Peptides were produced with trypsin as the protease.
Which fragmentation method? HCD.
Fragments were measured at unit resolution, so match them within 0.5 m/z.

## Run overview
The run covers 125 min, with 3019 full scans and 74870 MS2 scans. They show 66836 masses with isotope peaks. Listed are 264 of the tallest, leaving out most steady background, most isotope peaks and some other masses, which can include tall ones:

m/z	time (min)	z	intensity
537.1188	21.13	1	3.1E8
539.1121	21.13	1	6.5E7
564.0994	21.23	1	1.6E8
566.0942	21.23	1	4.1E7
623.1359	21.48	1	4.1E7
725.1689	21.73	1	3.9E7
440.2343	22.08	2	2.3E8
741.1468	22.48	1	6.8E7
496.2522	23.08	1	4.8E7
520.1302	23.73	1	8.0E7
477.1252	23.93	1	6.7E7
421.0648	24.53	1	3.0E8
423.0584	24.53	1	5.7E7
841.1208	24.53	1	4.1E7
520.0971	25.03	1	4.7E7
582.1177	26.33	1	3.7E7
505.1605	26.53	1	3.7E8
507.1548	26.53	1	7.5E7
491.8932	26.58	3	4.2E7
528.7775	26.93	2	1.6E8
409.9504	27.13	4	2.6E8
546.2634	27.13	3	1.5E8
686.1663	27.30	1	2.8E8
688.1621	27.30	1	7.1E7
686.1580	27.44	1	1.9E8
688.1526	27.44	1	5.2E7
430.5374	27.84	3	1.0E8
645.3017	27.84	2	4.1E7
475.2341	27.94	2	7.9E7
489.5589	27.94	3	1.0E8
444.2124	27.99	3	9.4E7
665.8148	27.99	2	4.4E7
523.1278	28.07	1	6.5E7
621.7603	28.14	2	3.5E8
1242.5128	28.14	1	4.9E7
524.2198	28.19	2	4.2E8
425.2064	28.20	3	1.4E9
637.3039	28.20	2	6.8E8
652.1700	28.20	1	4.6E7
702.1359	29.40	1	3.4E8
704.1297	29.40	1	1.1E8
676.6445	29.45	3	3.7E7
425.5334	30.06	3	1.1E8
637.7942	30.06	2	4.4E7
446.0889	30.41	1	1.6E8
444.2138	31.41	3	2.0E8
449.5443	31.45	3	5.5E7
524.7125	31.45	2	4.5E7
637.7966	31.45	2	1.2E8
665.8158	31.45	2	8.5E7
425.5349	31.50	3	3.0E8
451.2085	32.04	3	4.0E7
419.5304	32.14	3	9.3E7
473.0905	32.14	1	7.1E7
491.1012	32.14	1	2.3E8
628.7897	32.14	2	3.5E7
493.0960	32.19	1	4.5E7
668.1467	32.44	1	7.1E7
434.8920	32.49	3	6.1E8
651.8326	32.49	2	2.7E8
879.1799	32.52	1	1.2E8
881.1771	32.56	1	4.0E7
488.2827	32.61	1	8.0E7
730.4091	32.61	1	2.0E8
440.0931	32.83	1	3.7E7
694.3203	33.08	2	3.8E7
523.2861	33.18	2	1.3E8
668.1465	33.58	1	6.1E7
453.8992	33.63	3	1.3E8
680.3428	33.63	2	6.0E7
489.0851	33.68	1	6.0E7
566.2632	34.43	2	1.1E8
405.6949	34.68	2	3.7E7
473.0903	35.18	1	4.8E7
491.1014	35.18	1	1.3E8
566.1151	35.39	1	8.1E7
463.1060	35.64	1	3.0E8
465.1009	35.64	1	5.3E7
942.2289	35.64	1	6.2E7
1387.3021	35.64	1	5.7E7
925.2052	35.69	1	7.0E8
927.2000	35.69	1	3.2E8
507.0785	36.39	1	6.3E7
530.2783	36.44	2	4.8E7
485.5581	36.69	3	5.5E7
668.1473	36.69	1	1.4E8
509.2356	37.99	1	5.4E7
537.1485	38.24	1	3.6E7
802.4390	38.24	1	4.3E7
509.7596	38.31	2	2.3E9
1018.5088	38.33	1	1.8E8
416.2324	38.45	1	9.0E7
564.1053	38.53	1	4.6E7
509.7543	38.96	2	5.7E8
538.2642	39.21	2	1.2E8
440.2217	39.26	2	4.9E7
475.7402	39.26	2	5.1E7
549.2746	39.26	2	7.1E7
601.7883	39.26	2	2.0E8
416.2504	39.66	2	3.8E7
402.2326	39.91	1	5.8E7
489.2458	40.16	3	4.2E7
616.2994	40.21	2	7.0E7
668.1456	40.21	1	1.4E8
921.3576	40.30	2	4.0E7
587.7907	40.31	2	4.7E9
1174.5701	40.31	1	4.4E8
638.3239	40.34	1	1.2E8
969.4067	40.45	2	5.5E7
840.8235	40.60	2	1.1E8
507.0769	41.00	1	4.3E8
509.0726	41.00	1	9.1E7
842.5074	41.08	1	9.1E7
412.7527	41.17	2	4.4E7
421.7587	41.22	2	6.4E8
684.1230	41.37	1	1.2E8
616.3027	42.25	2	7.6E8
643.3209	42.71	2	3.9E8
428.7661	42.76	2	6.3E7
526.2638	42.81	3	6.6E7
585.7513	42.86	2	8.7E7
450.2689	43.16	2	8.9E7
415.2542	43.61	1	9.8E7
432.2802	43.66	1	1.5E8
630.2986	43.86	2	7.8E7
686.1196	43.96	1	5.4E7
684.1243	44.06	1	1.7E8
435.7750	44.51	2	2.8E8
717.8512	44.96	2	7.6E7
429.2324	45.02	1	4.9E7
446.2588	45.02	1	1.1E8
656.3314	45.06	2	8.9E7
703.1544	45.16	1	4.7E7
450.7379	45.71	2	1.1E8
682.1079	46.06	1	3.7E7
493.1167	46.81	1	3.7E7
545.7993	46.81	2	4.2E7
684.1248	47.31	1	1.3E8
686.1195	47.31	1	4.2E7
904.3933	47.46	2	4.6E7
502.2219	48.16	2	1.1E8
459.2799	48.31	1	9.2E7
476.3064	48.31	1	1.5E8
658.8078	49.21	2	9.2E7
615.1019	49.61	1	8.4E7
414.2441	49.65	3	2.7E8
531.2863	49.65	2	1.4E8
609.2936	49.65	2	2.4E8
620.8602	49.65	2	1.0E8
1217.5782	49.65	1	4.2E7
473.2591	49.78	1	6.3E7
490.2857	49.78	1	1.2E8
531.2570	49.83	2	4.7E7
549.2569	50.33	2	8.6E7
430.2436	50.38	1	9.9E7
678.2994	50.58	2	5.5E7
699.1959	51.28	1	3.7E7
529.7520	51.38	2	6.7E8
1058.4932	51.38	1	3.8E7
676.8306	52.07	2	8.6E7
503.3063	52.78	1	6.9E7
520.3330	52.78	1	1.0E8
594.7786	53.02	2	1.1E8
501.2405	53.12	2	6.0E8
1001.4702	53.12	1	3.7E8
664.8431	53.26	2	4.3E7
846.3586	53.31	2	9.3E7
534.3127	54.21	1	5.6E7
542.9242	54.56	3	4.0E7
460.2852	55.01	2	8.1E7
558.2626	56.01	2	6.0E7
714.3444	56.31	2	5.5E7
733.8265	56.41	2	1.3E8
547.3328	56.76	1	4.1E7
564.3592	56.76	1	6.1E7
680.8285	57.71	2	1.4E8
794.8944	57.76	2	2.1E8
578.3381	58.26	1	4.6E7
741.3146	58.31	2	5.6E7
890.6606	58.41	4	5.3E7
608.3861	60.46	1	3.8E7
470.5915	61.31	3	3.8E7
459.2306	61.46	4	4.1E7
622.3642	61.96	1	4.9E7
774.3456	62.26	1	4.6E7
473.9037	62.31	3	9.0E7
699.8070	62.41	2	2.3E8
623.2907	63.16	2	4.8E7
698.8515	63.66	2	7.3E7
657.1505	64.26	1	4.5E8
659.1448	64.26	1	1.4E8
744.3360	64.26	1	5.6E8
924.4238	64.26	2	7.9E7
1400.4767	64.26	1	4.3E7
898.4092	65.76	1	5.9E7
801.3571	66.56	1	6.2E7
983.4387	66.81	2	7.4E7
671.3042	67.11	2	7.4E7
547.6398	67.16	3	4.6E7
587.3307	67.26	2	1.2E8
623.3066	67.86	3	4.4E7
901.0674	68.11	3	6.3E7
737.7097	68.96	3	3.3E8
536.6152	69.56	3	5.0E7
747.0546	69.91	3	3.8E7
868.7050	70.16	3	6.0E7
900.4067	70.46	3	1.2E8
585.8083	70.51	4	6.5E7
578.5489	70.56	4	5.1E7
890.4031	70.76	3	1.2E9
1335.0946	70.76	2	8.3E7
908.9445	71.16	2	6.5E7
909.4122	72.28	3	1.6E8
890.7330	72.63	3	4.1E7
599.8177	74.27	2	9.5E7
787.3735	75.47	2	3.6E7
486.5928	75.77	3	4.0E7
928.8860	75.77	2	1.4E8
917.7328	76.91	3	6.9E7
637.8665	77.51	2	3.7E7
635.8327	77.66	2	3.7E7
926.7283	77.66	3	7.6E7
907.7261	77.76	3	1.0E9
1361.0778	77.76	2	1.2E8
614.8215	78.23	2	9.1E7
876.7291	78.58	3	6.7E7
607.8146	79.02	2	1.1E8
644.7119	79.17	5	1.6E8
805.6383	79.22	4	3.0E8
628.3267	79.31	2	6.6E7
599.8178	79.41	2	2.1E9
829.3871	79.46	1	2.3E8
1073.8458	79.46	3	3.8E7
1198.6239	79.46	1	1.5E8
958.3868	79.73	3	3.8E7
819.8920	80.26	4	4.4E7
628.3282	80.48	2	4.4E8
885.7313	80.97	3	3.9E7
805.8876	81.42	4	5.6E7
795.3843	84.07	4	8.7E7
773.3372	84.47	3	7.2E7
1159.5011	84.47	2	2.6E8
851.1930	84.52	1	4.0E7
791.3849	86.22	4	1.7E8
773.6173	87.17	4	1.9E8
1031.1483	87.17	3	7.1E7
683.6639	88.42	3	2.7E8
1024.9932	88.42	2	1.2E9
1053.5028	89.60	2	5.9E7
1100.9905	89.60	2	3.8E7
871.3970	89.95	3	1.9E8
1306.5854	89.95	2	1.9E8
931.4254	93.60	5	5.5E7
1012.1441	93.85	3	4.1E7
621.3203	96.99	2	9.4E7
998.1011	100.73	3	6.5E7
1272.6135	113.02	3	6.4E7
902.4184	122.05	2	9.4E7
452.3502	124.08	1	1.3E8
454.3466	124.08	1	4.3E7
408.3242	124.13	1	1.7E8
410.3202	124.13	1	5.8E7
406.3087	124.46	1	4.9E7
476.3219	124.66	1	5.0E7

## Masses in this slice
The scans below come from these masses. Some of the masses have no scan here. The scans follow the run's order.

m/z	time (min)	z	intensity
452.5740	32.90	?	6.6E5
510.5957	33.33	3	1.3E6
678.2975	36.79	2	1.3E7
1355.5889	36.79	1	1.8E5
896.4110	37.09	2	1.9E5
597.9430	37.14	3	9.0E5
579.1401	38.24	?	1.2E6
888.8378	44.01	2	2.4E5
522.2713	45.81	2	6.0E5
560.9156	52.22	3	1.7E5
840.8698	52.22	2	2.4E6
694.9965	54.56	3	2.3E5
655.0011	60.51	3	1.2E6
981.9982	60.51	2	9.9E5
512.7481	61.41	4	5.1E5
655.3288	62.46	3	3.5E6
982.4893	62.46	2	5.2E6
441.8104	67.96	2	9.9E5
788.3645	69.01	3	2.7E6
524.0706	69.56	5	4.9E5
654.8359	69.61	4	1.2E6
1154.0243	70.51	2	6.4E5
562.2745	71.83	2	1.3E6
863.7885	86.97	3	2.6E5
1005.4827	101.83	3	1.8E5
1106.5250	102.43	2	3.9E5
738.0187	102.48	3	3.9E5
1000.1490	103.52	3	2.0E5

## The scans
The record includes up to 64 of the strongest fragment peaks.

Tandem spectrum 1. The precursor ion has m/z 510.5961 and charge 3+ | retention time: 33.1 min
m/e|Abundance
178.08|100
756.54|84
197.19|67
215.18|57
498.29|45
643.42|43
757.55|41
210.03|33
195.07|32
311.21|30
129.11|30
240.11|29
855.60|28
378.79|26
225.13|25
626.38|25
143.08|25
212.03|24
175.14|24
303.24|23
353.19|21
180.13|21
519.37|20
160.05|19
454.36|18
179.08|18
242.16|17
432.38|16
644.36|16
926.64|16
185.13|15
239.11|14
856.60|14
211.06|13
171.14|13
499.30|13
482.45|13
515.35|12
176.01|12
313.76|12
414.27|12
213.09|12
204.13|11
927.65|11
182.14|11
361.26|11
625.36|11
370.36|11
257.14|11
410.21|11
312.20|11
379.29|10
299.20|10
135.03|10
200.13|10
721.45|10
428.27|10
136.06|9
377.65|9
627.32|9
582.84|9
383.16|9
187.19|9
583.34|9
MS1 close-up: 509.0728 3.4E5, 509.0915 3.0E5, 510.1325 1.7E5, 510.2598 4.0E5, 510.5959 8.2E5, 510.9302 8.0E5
Sequence: KLSTASSPHM(+15.99)TPTR (95%)
Peak labels:
311.21,b3-H2O or y5 2+
855.60,y7
225.13,b2-NH3
175.14,y1
242.16,b2
856.60,y7 M+1
515.35,y9 2+
428.27,y7 2+

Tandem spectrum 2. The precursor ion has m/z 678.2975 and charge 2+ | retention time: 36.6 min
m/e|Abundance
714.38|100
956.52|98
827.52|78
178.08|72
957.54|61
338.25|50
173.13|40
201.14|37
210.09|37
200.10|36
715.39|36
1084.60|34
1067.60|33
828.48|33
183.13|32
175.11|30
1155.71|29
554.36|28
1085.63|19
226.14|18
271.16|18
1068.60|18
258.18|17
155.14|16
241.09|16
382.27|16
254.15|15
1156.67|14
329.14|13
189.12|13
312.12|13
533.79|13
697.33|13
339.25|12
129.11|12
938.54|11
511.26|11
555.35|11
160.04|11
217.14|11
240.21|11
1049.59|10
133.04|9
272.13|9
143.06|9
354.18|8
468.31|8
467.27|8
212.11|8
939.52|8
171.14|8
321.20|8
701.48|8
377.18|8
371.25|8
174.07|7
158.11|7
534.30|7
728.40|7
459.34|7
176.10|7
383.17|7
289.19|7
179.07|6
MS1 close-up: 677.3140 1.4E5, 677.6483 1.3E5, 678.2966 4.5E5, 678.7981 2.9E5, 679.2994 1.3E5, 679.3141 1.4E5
Sequence: EAAQELC(+57.02)SEYR (99%)
Peak labels:
714.38,y5
956.52,y7
827.52,y6
957.54,y7 M+1
338.25,y2
173.13,a2
201.14,b2
715.39,y5 M+1
1084.60,y8
828.48,y6 M+1
183.13,b2-H2O
175.11,y1
1155.71,y9
554.36,y4
1085.63,y8 M+1
382.27,b4-H2O
254.15,b3-H2O
1156.67,y9 M+1
697.33,y5-NH3
938.54,y7-H2O
511.26,b5-H2O
555.35,y4 M+1
467.27,y3
321.20,y2-NH3
158.11,y1-NH3

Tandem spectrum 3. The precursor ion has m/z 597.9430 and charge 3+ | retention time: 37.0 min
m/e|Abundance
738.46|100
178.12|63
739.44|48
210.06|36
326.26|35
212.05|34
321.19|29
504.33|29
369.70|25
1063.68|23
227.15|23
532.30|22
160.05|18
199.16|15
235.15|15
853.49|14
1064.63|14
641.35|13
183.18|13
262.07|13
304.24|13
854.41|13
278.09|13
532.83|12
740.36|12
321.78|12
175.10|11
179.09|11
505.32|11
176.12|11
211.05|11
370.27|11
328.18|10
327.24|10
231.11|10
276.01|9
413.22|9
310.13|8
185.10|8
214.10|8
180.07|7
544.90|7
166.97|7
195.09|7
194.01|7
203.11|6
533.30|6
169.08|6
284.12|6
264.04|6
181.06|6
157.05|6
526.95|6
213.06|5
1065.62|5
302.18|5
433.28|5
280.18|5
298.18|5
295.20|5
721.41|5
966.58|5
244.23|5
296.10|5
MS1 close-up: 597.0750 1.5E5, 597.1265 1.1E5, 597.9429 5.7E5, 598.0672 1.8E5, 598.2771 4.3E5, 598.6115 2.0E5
Sequence: GGPETEASPLDPHAEER (98%)
Peak labels:
738.46,y6
739.44,y6 M+1
212.05,b3
321.19,y5 2+
504.33,y4
369.70,y6 2+
1063.68,y9
532.30,y9 2+
853.49,y7
1064.63,y9 M+1
641.35,y5
304.24,y2
175.10,y1
505.32,y4 M+1
433.28,y3
721.41,y6-NH3
966.58,y8

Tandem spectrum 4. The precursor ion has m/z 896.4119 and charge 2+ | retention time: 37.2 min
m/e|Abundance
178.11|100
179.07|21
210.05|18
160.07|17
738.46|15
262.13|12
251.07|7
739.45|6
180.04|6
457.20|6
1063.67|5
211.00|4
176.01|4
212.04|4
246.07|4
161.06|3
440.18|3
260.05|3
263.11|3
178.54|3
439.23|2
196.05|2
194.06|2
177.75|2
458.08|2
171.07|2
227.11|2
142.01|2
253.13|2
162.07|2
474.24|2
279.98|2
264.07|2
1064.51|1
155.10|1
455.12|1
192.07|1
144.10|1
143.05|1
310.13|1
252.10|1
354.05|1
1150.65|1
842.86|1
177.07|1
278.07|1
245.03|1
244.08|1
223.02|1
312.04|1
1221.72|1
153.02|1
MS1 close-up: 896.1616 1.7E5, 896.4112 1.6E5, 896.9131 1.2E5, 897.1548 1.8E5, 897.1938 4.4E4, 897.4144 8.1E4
Sequence: GGPETEASPLDPHAEER (90%)
Peak labels:
738.46,y6
739.45,y6 M+1
1063.67,y9
194.06,b3-H2O
1064.51,y9 M+1

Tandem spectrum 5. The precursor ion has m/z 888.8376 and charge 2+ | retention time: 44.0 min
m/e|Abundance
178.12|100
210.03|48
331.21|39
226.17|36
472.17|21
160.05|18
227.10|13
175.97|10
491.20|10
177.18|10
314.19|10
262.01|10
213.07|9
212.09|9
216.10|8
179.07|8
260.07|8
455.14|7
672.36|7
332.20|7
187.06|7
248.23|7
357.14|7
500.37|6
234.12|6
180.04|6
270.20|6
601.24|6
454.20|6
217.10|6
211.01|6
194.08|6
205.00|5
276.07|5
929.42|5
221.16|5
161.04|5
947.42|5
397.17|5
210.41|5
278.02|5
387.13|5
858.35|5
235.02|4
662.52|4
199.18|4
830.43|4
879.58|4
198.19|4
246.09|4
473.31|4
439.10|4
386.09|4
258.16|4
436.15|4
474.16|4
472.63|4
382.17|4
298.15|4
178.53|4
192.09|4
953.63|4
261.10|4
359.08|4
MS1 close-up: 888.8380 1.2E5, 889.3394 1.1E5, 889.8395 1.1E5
Sequence: DC(+57.02)PDGSDEAPEIC(+57.02)PQS (85%)
Peak labels:
331.21,y3
491.20,y4
314.19,y3-NH3
216.10,y2-H2O
248.23,a2
234.12,y2
276.07,b2
929.42,b9-H2O
947.42,b9
858.35,b8-H2O
830.43,y7
258.16,b2-H2O

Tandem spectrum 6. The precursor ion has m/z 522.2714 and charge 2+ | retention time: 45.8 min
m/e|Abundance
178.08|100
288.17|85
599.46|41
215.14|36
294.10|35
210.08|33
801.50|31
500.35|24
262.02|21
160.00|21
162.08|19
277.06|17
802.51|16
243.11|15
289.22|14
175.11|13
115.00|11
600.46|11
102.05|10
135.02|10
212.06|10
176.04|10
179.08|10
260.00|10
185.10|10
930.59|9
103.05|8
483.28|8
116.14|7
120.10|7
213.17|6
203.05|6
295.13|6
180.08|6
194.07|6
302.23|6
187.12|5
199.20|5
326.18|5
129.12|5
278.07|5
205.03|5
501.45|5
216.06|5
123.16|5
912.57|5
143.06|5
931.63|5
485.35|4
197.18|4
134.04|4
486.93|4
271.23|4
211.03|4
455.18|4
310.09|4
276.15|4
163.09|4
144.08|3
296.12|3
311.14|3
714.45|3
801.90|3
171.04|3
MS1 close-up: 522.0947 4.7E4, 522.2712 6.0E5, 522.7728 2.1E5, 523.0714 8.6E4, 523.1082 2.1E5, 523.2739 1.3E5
Sequence: LESDVPDLR (99%)
Peak labels:
288.17,y2
599.46,y5
215.14,a2
801.50,y7
500.35,y4
243.11,b2
175.11,y1
600.46,y5 M+1
930.59,y8
483.28,y4-NH3
302.23,a3
501.45,y4 M+1
912.57,y8-H2O
931.63,y8 M+1
271.23,y2-NH3
714.45,y6

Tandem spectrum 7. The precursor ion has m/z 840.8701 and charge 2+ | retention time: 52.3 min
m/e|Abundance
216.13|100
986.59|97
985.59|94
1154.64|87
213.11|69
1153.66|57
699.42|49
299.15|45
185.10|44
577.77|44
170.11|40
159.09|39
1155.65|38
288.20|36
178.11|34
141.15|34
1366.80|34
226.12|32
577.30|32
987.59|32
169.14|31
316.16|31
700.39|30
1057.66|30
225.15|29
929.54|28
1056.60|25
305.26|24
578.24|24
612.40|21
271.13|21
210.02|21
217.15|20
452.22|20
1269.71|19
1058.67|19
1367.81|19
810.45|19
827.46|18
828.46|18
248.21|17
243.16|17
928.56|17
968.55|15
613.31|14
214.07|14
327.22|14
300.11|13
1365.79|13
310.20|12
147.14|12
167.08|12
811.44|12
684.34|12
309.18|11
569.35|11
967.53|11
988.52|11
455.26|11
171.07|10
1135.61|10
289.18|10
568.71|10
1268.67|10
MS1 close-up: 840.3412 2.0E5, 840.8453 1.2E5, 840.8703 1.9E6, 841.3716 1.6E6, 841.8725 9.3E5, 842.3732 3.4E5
Sequence: WEPDPAGTQSC(+57.02)FGTK (99%)
Peak labels:
985.59,y9
1153.66,y11
699.42,y6
288.20,a2
577.30,y11 2+
316.16,b2
1056.60,y10
305.26,y3
612.40,y5
452.22,y4
810.45,y7-NH3
827.46,y7
248.21,y2
928.56,y8
968.55,y9-NH3
1365.79,y13
147.14,y1
811.44,y7-NH3 M+1
967.53,y9-H2O
1135.61,y11-H2O
1268.67,y12

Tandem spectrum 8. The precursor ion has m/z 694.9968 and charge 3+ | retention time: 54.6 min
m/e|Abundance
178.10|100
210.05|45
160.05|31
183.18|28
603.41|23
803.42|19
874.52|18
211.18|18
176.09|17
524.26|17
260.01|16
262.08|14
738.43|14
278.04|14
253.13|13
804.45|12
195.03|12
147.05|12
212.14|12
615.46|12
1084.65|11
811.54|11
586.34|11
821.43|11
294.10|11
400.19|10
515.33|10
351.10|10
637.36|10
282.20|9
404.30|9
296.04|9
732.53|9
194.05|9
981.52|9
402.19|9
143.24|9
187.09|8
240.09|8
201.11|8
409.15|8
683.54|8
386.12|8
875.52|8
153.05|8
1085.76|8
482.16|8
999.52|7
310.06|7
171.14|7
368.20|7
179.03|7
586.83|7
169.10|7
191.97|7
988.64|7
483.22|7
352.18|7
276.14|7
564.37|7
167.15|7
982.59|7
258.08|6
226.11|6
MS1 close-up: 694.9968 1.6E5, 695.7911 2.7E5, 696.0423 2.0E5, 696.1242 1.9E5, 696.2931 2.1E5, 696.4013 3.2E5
Sequence: GDHVDLTTC(+57.02)PLAAEAQQEK (98%)
Peak labels:
603.41,y5
803.42,y7
874.52,y8
524.26,b5
738.43,b7
804.45,y7 M+1
147.05,y1
1084.65,y10
586.34,y5-NH3
821.43,b8-H2O
515.33,y4-NH3
637.36,b6
282.20,a3
404.30,y3
981.52,b9-H2O
409.15,b4
875.52,y8 M+1
1085.76,y10 M+1
999.52,b9
310.06,b3
276.14,y2
982.59,b9-H2O M+1

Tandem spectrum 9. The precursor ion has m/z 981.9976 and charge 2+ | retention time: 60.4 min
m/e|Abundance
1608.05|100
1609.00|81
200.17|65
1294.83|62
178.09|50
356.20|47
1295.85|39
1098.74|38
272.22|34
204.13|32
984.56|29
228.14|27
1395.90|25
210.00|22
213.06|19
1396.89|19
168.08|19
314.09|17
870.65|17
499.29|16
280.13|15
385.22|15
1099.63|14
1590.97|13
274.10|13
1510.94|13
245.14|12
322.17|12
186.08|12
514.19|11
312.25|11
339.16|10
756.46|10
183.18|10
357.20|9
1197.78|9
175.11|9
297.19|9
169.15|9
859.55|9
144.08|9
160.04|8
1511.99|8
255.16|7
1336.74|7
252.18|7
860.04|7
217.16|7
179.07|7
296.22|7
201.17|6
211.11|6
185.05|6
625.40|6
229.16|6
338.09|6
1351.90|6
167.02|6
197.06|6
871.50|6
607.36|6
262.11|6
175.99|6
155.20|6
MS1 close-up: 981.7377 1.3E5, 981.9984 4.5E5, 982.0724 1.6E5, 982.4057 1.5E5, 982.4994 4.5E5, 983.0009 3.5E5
Sequence: NLQPDTPVDINQENIPR (99%)
Peak labels:
1608.05,y14
1609.00,y14 M+1
200.17,a2
1294.83,y11
356.20,b3
1295.85,y11 M+1
1098.74,y9
272.22,y2
228.14,b2
1395.90,y12
1396.89,y12 M+1
870.65,y7
499.29,y4
385.22,y3
1099.63,y9 M+1
1590.97,y14-NH3
1510.94,y13
339.16,b3-NH3
756.46,y6
357.20,b3 M+1
1197.78,y10
175.11,y1
859.55,y15-H2O 2+
1511.99,y13 M+1
255.16,y2-NH3
338.09,b3-H2O
871.50,y7 M+1

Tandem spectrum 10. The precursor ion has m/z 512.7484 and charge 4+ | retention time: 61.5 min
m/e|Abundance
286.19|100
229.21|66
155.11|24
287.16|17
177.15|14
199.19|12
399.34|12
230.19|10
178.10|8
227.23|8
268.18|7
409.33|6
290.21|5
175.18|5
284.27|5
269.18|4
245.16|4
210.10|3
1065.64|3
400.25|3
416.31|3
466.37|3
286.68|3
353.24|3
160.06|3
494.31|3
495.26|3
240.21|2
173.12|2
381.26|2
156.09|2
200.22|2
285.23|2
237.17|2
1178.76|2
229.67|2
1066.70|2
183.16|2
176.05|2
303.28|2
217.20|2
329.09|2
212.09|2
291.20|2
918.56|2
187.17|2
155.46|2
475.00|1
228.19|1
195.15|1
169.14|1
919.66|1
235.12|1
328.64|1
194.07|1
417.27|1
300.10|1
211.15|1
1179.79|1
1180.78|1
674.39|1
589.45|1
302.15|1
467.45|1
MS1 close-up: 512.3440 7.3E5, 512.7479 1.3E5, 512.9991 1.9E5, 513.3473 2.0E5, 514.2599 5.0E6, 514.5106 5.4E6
Sequence: (+57.02)-FIEGGDGHLFEDEEIKR (25%); or FIEGGDGH(+57.02)LFEDEEIKR (10%)
Peak labels, assuming the first:
286.19,y2-NH3
177.15,a1
399.34,y3-NH3
290.21,a2
175.18,y1
1065.64,y8
400.25,y3-NH3 M+1
416.31,y3
1178.76,y9
1066.70,y8 M+1
1179.79,y9 M+1

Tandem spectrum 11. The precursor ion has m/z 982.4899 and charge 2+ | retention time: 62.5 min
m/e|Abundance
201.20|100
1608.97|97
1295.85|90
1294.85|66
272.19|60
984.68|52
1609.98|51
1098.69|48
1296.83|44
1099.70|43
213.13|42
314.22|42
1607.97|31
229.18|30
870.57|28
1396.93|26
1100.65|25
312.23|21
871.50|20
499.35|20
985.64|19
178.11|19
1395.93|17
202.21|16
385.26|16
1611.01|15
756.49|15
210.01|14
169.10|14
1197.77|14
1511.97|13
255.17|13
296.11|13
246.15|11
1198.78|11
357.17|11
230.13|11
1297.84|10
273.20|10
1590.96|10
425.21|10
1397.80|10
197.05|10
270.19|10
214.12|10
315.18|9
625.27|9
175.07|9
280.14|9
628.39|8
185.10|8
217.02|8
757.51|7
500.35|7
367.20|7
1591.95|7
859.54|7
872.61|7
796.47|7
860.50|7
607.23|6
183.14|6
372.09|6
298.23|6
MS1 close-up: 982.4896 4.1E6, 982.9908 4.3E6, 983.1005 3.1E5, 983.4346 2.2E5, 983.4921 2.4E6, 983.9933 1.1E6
Compared with scan 9, the neutral mass is about 0.98 Da heavier. Recurring here: scan 9's y1, y2, y3, y4 and y6.
Sequence: NLQPDTPVDIN(+0.98)QENIPR (55%); or N(+0.98)LQPDTPVDINQENIPR (30%); or NLQPDTPVDINQ(+0.98)ENIPR (5%)
Peak labels, assuming the first:
1608.97,y14
1295.85,y11
272.19,y2
984.68,y8
1609.98,y14 M+1
1296.83,y11 M+1
1099.70,y9
1396.93,y12
1100.65,y9 M+1
499.35,y4
985.64,y8 M+1
385.26,y3
756.49,y6
1511.97,y13
255.17,y2-NH3
1590.96,y14-H2O
1397.80,y12 M+1
175.07,y1
628.39,y5
757.51,y6 M+1
500.35,y4 M+1
367.20,y3-H2O

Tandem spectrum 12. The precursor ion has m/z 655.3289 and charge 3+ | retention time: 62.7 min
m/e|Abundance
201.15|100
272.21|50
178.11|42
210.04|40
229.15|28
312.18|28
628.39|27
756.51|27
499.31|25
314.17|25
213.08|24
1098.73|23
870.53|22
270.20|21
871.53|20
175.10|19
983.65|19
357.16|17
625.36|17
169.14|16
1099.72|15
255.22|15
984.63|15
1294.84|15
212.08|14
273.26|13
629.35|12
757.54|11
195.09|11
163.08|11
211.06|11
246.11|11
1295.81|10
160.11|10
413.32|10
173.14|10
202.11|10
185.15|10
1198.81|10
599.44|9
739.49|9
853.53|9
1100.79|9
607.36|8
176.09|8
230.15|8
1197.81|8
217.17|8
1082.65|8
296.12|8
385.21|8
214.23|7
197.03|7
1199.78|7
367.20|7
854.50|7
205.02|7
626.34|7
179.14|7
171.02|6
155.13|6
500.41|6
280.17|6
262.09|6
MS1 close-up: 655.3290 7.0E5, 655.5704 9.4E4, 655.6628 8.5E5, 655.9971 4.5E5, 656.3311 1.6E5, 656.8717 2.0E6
Against scan 9, this peptide measures about 0.98 Da heavier. Shared peaks include scan 9's y2, y3, y4, y6, y7, y9, y10 and y11.
Sequence: N(+0.98)LQPDTPVDINQENIPR (85%)
Peak labels:
201.15,a2
272.21,y2
229.15,b2
628.39,y5
756.51,y6
499.31,y4
1098.73,y9
870.53,y7
175.10,y1
983.65,y8
357.16,b3
1099.72,y9 M+1
255.22,y2-NH3
984.63,y8 M+1
1294.84,y11
212.08,b2-NH3
629.35,y5 M+1
757.54,y6 M+1
1295.81,y11 M+1
599.44,y10 2+
739.49,y6-NH3 or a7
853.53,y7-NH3
1197.81,y10
385.21,y3
367.20,y3-H2O
500.41,y4 M+1

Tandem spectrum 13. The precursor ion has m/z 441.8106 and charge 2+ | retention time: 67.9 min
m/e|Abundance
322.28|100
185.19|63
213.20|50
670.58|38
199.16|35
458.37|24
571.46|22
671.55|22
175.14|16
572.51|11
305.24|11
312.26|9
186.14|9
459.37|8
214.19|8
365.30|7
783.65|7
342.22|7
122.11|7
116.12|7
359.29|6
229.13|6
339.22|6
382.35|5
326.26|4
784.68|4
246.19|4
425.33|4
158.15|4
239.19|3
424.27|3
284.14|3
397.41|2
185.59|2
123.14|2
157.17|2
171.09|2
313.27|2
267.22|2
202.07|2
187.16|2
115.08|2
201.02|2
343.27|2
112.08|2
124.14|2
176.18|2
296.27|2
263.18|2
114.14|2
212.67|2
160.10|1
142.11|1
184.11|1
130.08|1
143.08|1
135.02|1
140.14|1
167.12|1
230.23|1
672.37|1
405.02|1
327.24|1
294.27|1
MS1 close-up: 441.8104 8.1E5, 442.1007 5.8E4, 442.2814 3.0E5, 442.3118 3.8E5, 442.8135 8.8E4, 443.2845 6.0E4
Sequence: VLVIVLAR (99%)
Peak labels:
185.19,a2
213.20,b2
670.58,y6
458.37,y4
571.46,y5
671.55,y6 M+1
175.14,y1
312.26,b3
459.37,y4 M+1
783.65,y7
342.22,y3-NH3
359.29,y3
229.13,y2-NH3
784.68,y7 M+1
246.19,y2
425.33,b4
158.15,y1-NH3
397.41,a4
157.17,y1-H2O

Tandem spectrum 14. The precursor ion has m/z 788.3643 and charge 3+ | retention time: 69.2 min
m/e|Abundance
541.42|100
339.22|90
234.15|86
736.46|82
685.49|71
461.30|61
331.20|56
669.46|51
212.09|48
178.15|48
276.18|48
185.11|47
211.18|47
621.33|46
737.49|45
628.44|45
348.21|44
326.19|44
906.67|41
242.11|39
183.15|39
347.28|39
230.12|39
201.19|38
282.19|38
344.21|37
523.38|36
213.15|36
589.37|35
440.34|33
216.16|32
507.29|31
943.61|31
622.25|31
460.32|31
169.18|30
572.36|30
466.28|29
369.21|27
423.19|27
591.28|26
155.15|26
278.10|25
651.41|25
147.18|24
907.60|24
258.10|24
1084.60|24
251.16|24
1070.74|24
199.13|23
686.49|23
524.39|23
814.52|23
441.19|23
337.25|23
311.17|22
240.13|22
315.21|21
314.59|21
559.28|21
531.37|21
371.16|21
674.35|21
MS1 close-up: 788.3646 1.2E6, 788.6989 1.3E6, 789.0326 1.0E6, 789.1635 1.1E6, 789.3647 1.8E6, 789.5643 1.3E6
Sequence: (+57.02)-ATNYNPGSESTDYGIFQINSK (75%)
Peak labels:
234.15,y2
736.46,y6
461.30,y4
212.09,b2-H2O
621.33,b5
737.49,y6 M+1
348.21,y3
326.19,b3-H2O
906.67,y8
230.12,b2
344.21,b3
589.37,y5
507.29,b4
147.18,y1
907.60,y8 M+1
814.52,b15 2+ or y15-H2O 2+
311.17,b5 2+

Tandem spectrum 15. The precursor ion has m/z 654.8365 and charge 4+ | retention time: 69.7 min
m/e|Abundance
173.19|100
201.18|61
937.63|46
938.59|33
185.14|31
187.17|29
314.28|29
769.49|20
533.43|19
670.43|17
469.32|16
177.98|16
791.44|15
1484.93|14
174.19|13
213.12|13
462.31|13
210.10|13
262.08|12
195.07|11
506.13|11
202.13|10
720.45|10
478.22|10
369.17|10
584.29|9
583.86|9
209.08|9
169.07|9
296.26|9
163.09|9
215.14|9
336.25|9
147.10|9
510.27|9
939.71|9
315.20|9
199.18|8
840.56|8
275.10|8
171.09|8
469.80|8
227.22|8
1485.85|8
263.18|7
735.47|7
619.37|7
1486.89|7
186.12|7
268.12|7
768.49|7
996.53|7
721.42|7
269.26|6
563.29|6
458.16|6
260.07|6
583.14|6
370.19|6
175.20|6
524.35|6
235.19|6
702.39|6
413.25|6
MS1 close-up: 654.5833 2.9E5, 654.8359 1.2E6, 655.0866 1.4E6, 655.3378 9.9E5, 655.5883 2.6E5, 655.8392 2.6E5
Sequence: SLLVTLAC(+57.02)HHPSDFTPAVHASLDK (99%)
Peak labels:
173.19,a2
201.18,b2
937.63,y9
938.59,y9 M+1
314.28,b3
769.49,y7
533.43,y5
670.43,y6
469.32,y9 2+
1484.93,y14
462.31,y4
262.08,y2
478.22,b13 3+
296.26,b3-H2O
147.10,y1
1485.85,y14 M+1
735.47,y20 3+
768.49,y21 3+
413.25,b4

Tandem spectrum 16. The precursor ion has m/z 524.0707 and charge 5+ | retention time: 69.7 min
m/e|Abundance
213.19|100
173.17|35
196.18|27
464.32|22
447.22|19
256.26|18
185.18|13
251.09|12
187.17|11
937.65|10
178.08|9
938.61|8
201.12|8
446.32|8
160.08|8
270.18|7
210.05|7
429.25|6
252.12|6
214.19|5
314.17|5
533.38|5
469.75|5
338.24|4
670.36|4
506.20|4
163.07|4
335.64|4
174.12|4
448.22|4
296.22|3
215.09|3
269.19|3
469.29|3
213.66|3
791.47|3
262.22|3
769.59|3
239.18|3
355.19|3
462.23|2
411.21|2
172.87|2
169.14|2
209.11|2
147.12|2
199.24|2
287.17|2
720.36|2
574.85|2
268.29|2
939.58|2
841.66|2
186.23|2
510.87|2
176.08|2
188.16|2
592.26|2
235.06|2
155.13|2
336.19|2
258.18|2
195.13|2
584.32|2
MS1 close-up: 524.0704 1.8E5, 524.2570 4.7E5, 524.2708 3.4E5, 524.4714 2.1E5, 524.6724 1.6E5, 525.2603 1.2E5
Same neutral mass as scan 15, at another charge and at about the same time. Shared peaks include scan 15's b3, y1, y2, y4, y5, y6, y9 and y9 2+.
Sequence: SLLVTLAC(+57.02)HHPSDFTPAVHASLDK (90%)
Peak labels:
173.17,a2
937.65,y9
201.12,b2
314.17,b3
533.38,y5
670.36,y6
296.22,b3-H2O
469.29,y9 2+
262.22,y2
462.23,y4
147.12,y1

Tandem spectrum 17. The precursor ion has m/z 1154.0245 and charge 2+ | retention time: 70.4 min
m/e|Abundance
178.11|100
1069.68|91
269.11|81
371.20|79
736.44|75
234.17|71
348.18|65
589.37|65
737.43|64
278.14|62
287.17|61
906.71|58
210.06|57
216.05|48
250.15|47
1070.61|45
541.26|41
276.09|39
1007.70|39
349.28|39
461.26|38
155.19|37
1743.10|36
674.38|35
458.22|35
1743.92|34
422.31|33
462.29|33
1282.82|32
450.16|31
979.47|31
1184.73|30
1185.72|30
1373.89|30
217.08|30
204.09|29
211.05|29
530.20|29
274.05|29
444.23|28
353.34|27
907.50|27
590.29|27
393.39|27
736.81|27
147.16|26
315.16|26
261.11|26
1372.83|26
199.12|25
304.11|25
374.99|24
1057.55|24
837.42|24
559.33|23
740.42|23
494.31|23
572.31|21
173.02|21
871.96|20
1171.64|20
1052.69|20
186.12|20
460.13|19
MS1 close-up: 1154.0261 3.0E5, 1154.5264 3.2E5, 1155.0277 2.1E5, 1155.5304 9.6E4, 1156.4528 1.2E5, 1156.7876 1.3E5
Sequence: ATNYN(+0.98)PGSESTDYGIFQINSK (90%)
Peak labels:
1069.68,y9
269.11,b3-H2O
736.44,y6
234.17,y2
348.18,y3
589.37,y5
287.17,b3
906.71,y8
1070.61,y9 M+1
461.26,y4
155.19,b2-H2O
450.16,b4
1184.73,y10
444.23,y4-NH3
590.29,y5 M+1
147.16,y1
1372.83,y12
572.31,y5-NH3
173.02,b2
871.96,y16 2+

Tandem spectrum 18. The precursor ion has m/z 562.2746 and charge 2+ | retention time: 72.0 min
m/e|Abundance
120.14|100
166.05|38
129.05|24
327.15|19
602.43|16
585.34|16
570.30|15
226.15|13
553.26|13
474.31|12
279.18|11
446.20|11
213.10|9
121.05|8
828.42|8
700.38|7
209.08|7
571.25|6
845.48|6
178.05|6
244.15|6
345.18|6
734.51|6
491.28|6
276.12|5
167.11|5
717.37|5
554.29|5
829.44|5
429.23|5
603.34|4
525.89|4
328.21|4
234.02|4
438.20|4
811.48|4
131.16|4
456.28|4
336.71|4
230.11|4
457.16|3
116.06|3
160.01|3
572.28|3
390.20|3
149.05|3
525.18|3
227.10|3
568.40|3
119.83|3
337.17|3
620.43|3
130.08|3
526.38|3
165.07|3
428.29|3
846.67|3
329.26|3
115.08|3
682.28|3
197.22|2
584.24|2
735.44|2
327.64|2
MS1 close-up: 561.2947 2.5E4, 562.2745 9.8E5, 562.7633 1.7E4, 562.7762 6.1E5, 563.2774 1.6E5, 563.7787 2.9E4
Sequence: DKPDNFQLF (99%)
Peak labels:
120.14,F immonium
166.05,y1
570.30,b5
226.15,b2-H2O
279.18,y2
828.42,b7-NH3
700.38,b6-NH3
571.25,b5 M+1
845.48,b7
244.15,b2
717.37,b6
829.44,b7-NH3 M+1
438.20,b4-H2O
456.28,b4
390.20,y3-NH3
846.67,b7 M+1

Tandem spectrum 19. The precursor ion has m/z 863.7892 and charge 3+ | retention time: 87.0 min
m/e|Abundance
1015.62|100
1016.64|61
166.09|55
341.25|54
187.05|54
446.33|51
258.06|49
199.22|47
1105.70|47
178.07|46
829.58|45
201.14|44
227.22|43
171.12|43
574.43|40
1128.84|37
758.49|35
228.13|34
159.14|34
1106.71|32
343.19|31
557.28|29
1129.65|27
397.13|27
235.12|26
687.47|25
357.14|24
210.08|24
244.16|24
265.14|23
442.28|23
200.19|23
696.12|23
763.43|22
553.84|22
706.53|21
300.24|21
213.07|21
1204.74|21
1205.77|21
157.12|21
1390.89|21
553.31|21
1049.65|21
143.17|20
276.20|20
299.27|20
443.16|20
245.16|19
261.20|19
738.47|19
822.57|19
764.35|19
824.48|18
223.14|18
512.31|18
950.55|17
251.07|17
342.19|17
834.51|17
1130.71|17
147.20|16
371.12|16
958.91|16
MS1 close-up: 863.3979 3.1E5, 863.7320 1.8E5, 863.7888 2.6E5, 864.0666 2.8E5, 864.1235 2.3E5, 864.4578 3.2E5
Sequence: VGEAIVHGVGEGVGEALGEAAIQGIEK (99%)
Peak labels:
1015.62,y10
1016.64,y10 M+1
446.33,y4
1105.70,b12
829.58,y8
574.43,y5
1128.84,y11
758.49,y7
1106.71,b12 M+1
557.28,y5-NH3
1129.65,y11 M+1
687.47,y6
357.14,b4
696.12,b15 2+
763.43,b8
706.53,b7
1204.74,b13
157.12,b2
1390.89,b15
553.31,b12 2+
276.20,y2
147.20,y1

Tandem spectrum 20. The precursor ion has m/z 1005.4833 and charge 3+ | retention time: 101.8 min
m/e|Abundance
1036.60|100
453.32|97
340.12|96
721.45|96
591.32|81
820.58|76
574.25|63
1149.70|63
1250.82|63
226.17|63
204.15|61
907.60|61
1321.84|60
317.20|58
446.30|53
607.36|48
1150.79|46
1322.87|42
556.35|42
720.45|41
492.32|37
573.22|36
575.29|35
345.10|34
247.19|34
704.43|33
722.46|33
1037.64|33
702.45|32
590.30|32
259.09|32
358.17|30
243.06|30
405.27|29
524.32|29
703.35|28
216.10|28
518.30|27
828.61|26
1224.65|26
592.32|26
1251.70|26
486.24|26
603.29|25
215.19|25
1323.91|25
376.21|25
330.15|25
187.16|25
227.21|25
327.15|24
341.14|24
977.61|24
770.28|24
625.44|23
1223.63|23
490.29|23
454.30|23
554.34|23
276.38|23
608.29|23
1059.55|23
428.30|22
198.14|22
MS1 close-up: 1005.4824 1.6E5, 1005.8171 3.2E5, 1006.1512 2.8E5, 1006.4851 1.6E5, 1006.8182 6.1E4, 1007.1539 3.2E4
Sequence: TNEM(+15.99)VEEQYTPQNLATLESVFQELGK (99%)
Peak labels:
1036.60,y9
721.45,y6
591.32,b5
820.58,y7
574.25,y5
1149.70,y10
1250.82,y11
204.15,y2
907.60,y8
1321.84,y12
317.20,y3 or a3
446.30,y4
1150.79,y10 M+1
1322.87,y12 M+1
720.45,b6
492.32,b4
345.10,b3
722.46,y6 M+1
1037.64,y9 M+1
216.10,b2
1224.65,b10-NH3
592.32,b5 M+1
1251.70,y11 M+1
187.16,y2-NH3
327.15,b3-H2O
977.61,b8
1223.63,b10-H2O
428.30,y4-H2O
198.14,b2-H2O

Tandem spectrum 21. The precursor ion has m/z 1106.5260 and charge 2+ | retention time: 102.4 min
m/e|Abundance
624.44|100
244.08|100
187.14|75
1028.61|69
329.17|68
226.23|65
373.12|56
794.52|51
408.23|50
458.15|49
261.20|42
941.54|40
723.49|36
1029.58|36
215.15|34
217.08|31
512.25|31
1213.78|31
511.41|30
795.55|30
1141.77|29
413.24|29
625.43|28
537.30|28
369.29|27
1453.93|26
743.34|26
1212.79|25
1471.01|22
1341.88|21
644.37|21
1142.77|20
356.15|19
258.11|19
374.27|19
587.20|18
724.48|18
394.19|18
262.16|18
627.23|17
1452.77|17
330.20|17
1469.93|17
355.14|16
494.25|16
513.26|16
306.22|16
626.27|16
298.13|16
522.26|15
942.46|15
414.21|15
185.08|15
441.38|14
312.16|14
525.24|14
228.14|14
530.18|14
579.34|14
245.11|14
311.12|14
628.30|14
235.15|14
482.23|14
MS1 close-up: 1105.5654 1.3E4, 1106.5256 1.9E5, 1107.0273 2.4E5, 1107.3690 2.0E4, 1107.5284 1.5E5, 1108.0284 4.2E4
Sequence: DVNEEGVQEALSFAVSEFNK (99%)
Peak labels:
624.44,y5
187.14,a2
1028.61,y9
329.17,b3
794.52,y7
408.23,y3
458.15,b4
261.20,y2
941.54,y8
723.49,y6
1029.58,y9 M+1
215.15,b2
795.55,y7 M+1
1141.77,y10
625.43,y5 M+1
537.30,y4
743.34,b7
1212.79,y11
1341.88,y12
644.37,b6
1142.77,y10 M+1
587.20,b5
724.48,y6 M+1
627.23,b6-NH3
1452.77,y13-NH3
1469.93,y13
942.46,y8 M+1
441.38,b4-NH3
312.16,b3-NH3
311.12,b3-H2O

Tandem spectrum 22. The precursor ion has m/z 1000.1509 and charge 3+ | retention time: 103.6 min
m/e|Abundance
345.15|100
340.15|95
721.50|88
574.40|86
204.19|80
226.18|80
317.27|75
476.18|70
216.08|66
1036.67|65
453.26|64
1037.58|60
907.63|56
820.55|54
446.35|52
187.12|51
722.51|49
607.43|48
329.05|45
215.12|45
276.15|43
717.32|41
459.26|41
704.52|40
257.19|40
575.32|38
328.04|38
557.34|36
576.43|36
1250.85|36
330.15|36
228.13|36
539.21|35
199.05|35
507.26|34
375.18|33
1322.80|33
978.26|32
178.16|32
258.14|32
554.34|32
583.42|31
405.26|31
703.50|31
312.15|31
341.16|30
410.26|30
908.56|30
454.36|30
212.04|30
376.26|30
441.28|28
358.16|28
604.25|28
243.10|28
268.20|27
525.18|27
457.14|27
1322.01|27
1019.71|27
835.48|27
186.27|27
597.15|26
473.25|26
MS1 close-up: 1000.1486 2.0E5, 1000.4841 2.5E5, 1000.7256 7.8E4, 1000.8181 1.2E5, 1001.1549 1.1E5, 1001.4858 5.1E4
Compared with scan 20, this peptide measures about 16.00 Da lighter. Recurring here: scan 20's y2, y4, y5, y6, y7, y8, y9 and y11. Shifted by that mass: scan 20's b4 to 476.18.
Sequence: TNEMVEEQYTPQNLATLESVFQELGK (99%)
Peak labels:
345.15,b3
721.50,y6
574.40,y5
204.19,y2
317.27,y3
476.18,b4
1036.67,y9
907.63,y8
820.55,y7
446.35,y4
722.51,y6 M+1
557.34,b5-H2O or y5-NH3
1250.85,y11
908.56,y8 M+1
1019.71,y18 2+
186.27,y2-H2O

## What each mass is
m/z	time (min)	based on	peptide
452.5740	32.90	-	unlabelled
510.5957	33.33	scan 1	KLSTASSPHM(+15.99)TPTR
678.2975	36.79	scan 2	EAAQELC(+57.02)SEYR
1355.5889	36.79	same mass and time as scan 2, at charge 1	EAAQELC(+57.02)SEYR
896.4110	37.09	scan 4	GGPETEASPLDPHAEER
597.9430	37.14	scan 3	GGPETEASPLDPHAEER
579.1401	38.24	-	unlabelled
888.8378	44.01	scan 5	DC(+57.02)PDGSDEAPEIC(+57.02)PQS
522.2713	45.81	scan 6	LESDVPDLR
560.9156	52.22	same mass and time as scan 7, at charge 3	WEPDPAGTQSC(+57.02)FGTK
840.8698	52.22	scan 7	WEPDPAGTQSC(+57.02)FGTK
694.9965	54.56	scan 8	GDHVDLTTC(+57.02)PLAAEAQQEK
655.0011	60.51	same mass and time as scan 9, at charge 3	NLQPDTPVDINQENIPR
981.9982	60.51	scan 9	NLQPDTPVDINQENIPR
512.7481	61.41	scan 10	(+57.02)-FIEGGDGHLFEDEEIKR (only a guess)
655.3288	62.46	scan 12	N(+0.98)LQPDTPVDINQENIPR
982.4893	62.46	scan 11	NLQPDTPVDIN(+0.98)QENIPR (site uncertain)
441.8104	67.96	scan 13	VLVIVLAR
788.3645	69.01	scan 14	(+57.02)-ATNYNPGSESTDYGIFQINSK (uncertain)
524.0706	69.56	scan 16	SLLVTLAC(+57.02)HHPSDFTPAVHASLDK
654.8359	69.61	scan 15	SLLVTLAC(+57.02)HHPSDFTPAVHASLDK
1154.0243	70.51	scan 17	ATNYN(+0.98)PGSESTDYGIFQINSK
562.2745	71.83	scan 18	DKPDNFQLF
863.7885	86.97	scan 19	VGEAIVHGVGEGVGEALGEAAIQGIEK
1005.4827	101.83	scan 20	TNEM(+15.99)VEEQYTPQNLATLESVFQELGK
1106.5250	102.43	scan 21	DVNEEGVQEALSFAVSEFNK
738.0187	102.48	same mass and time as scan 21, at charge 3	DVNEEGVQEALSFAVSEFNK
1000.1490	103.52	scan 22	TNEMVEEQYTPQNLATLESVFQELGK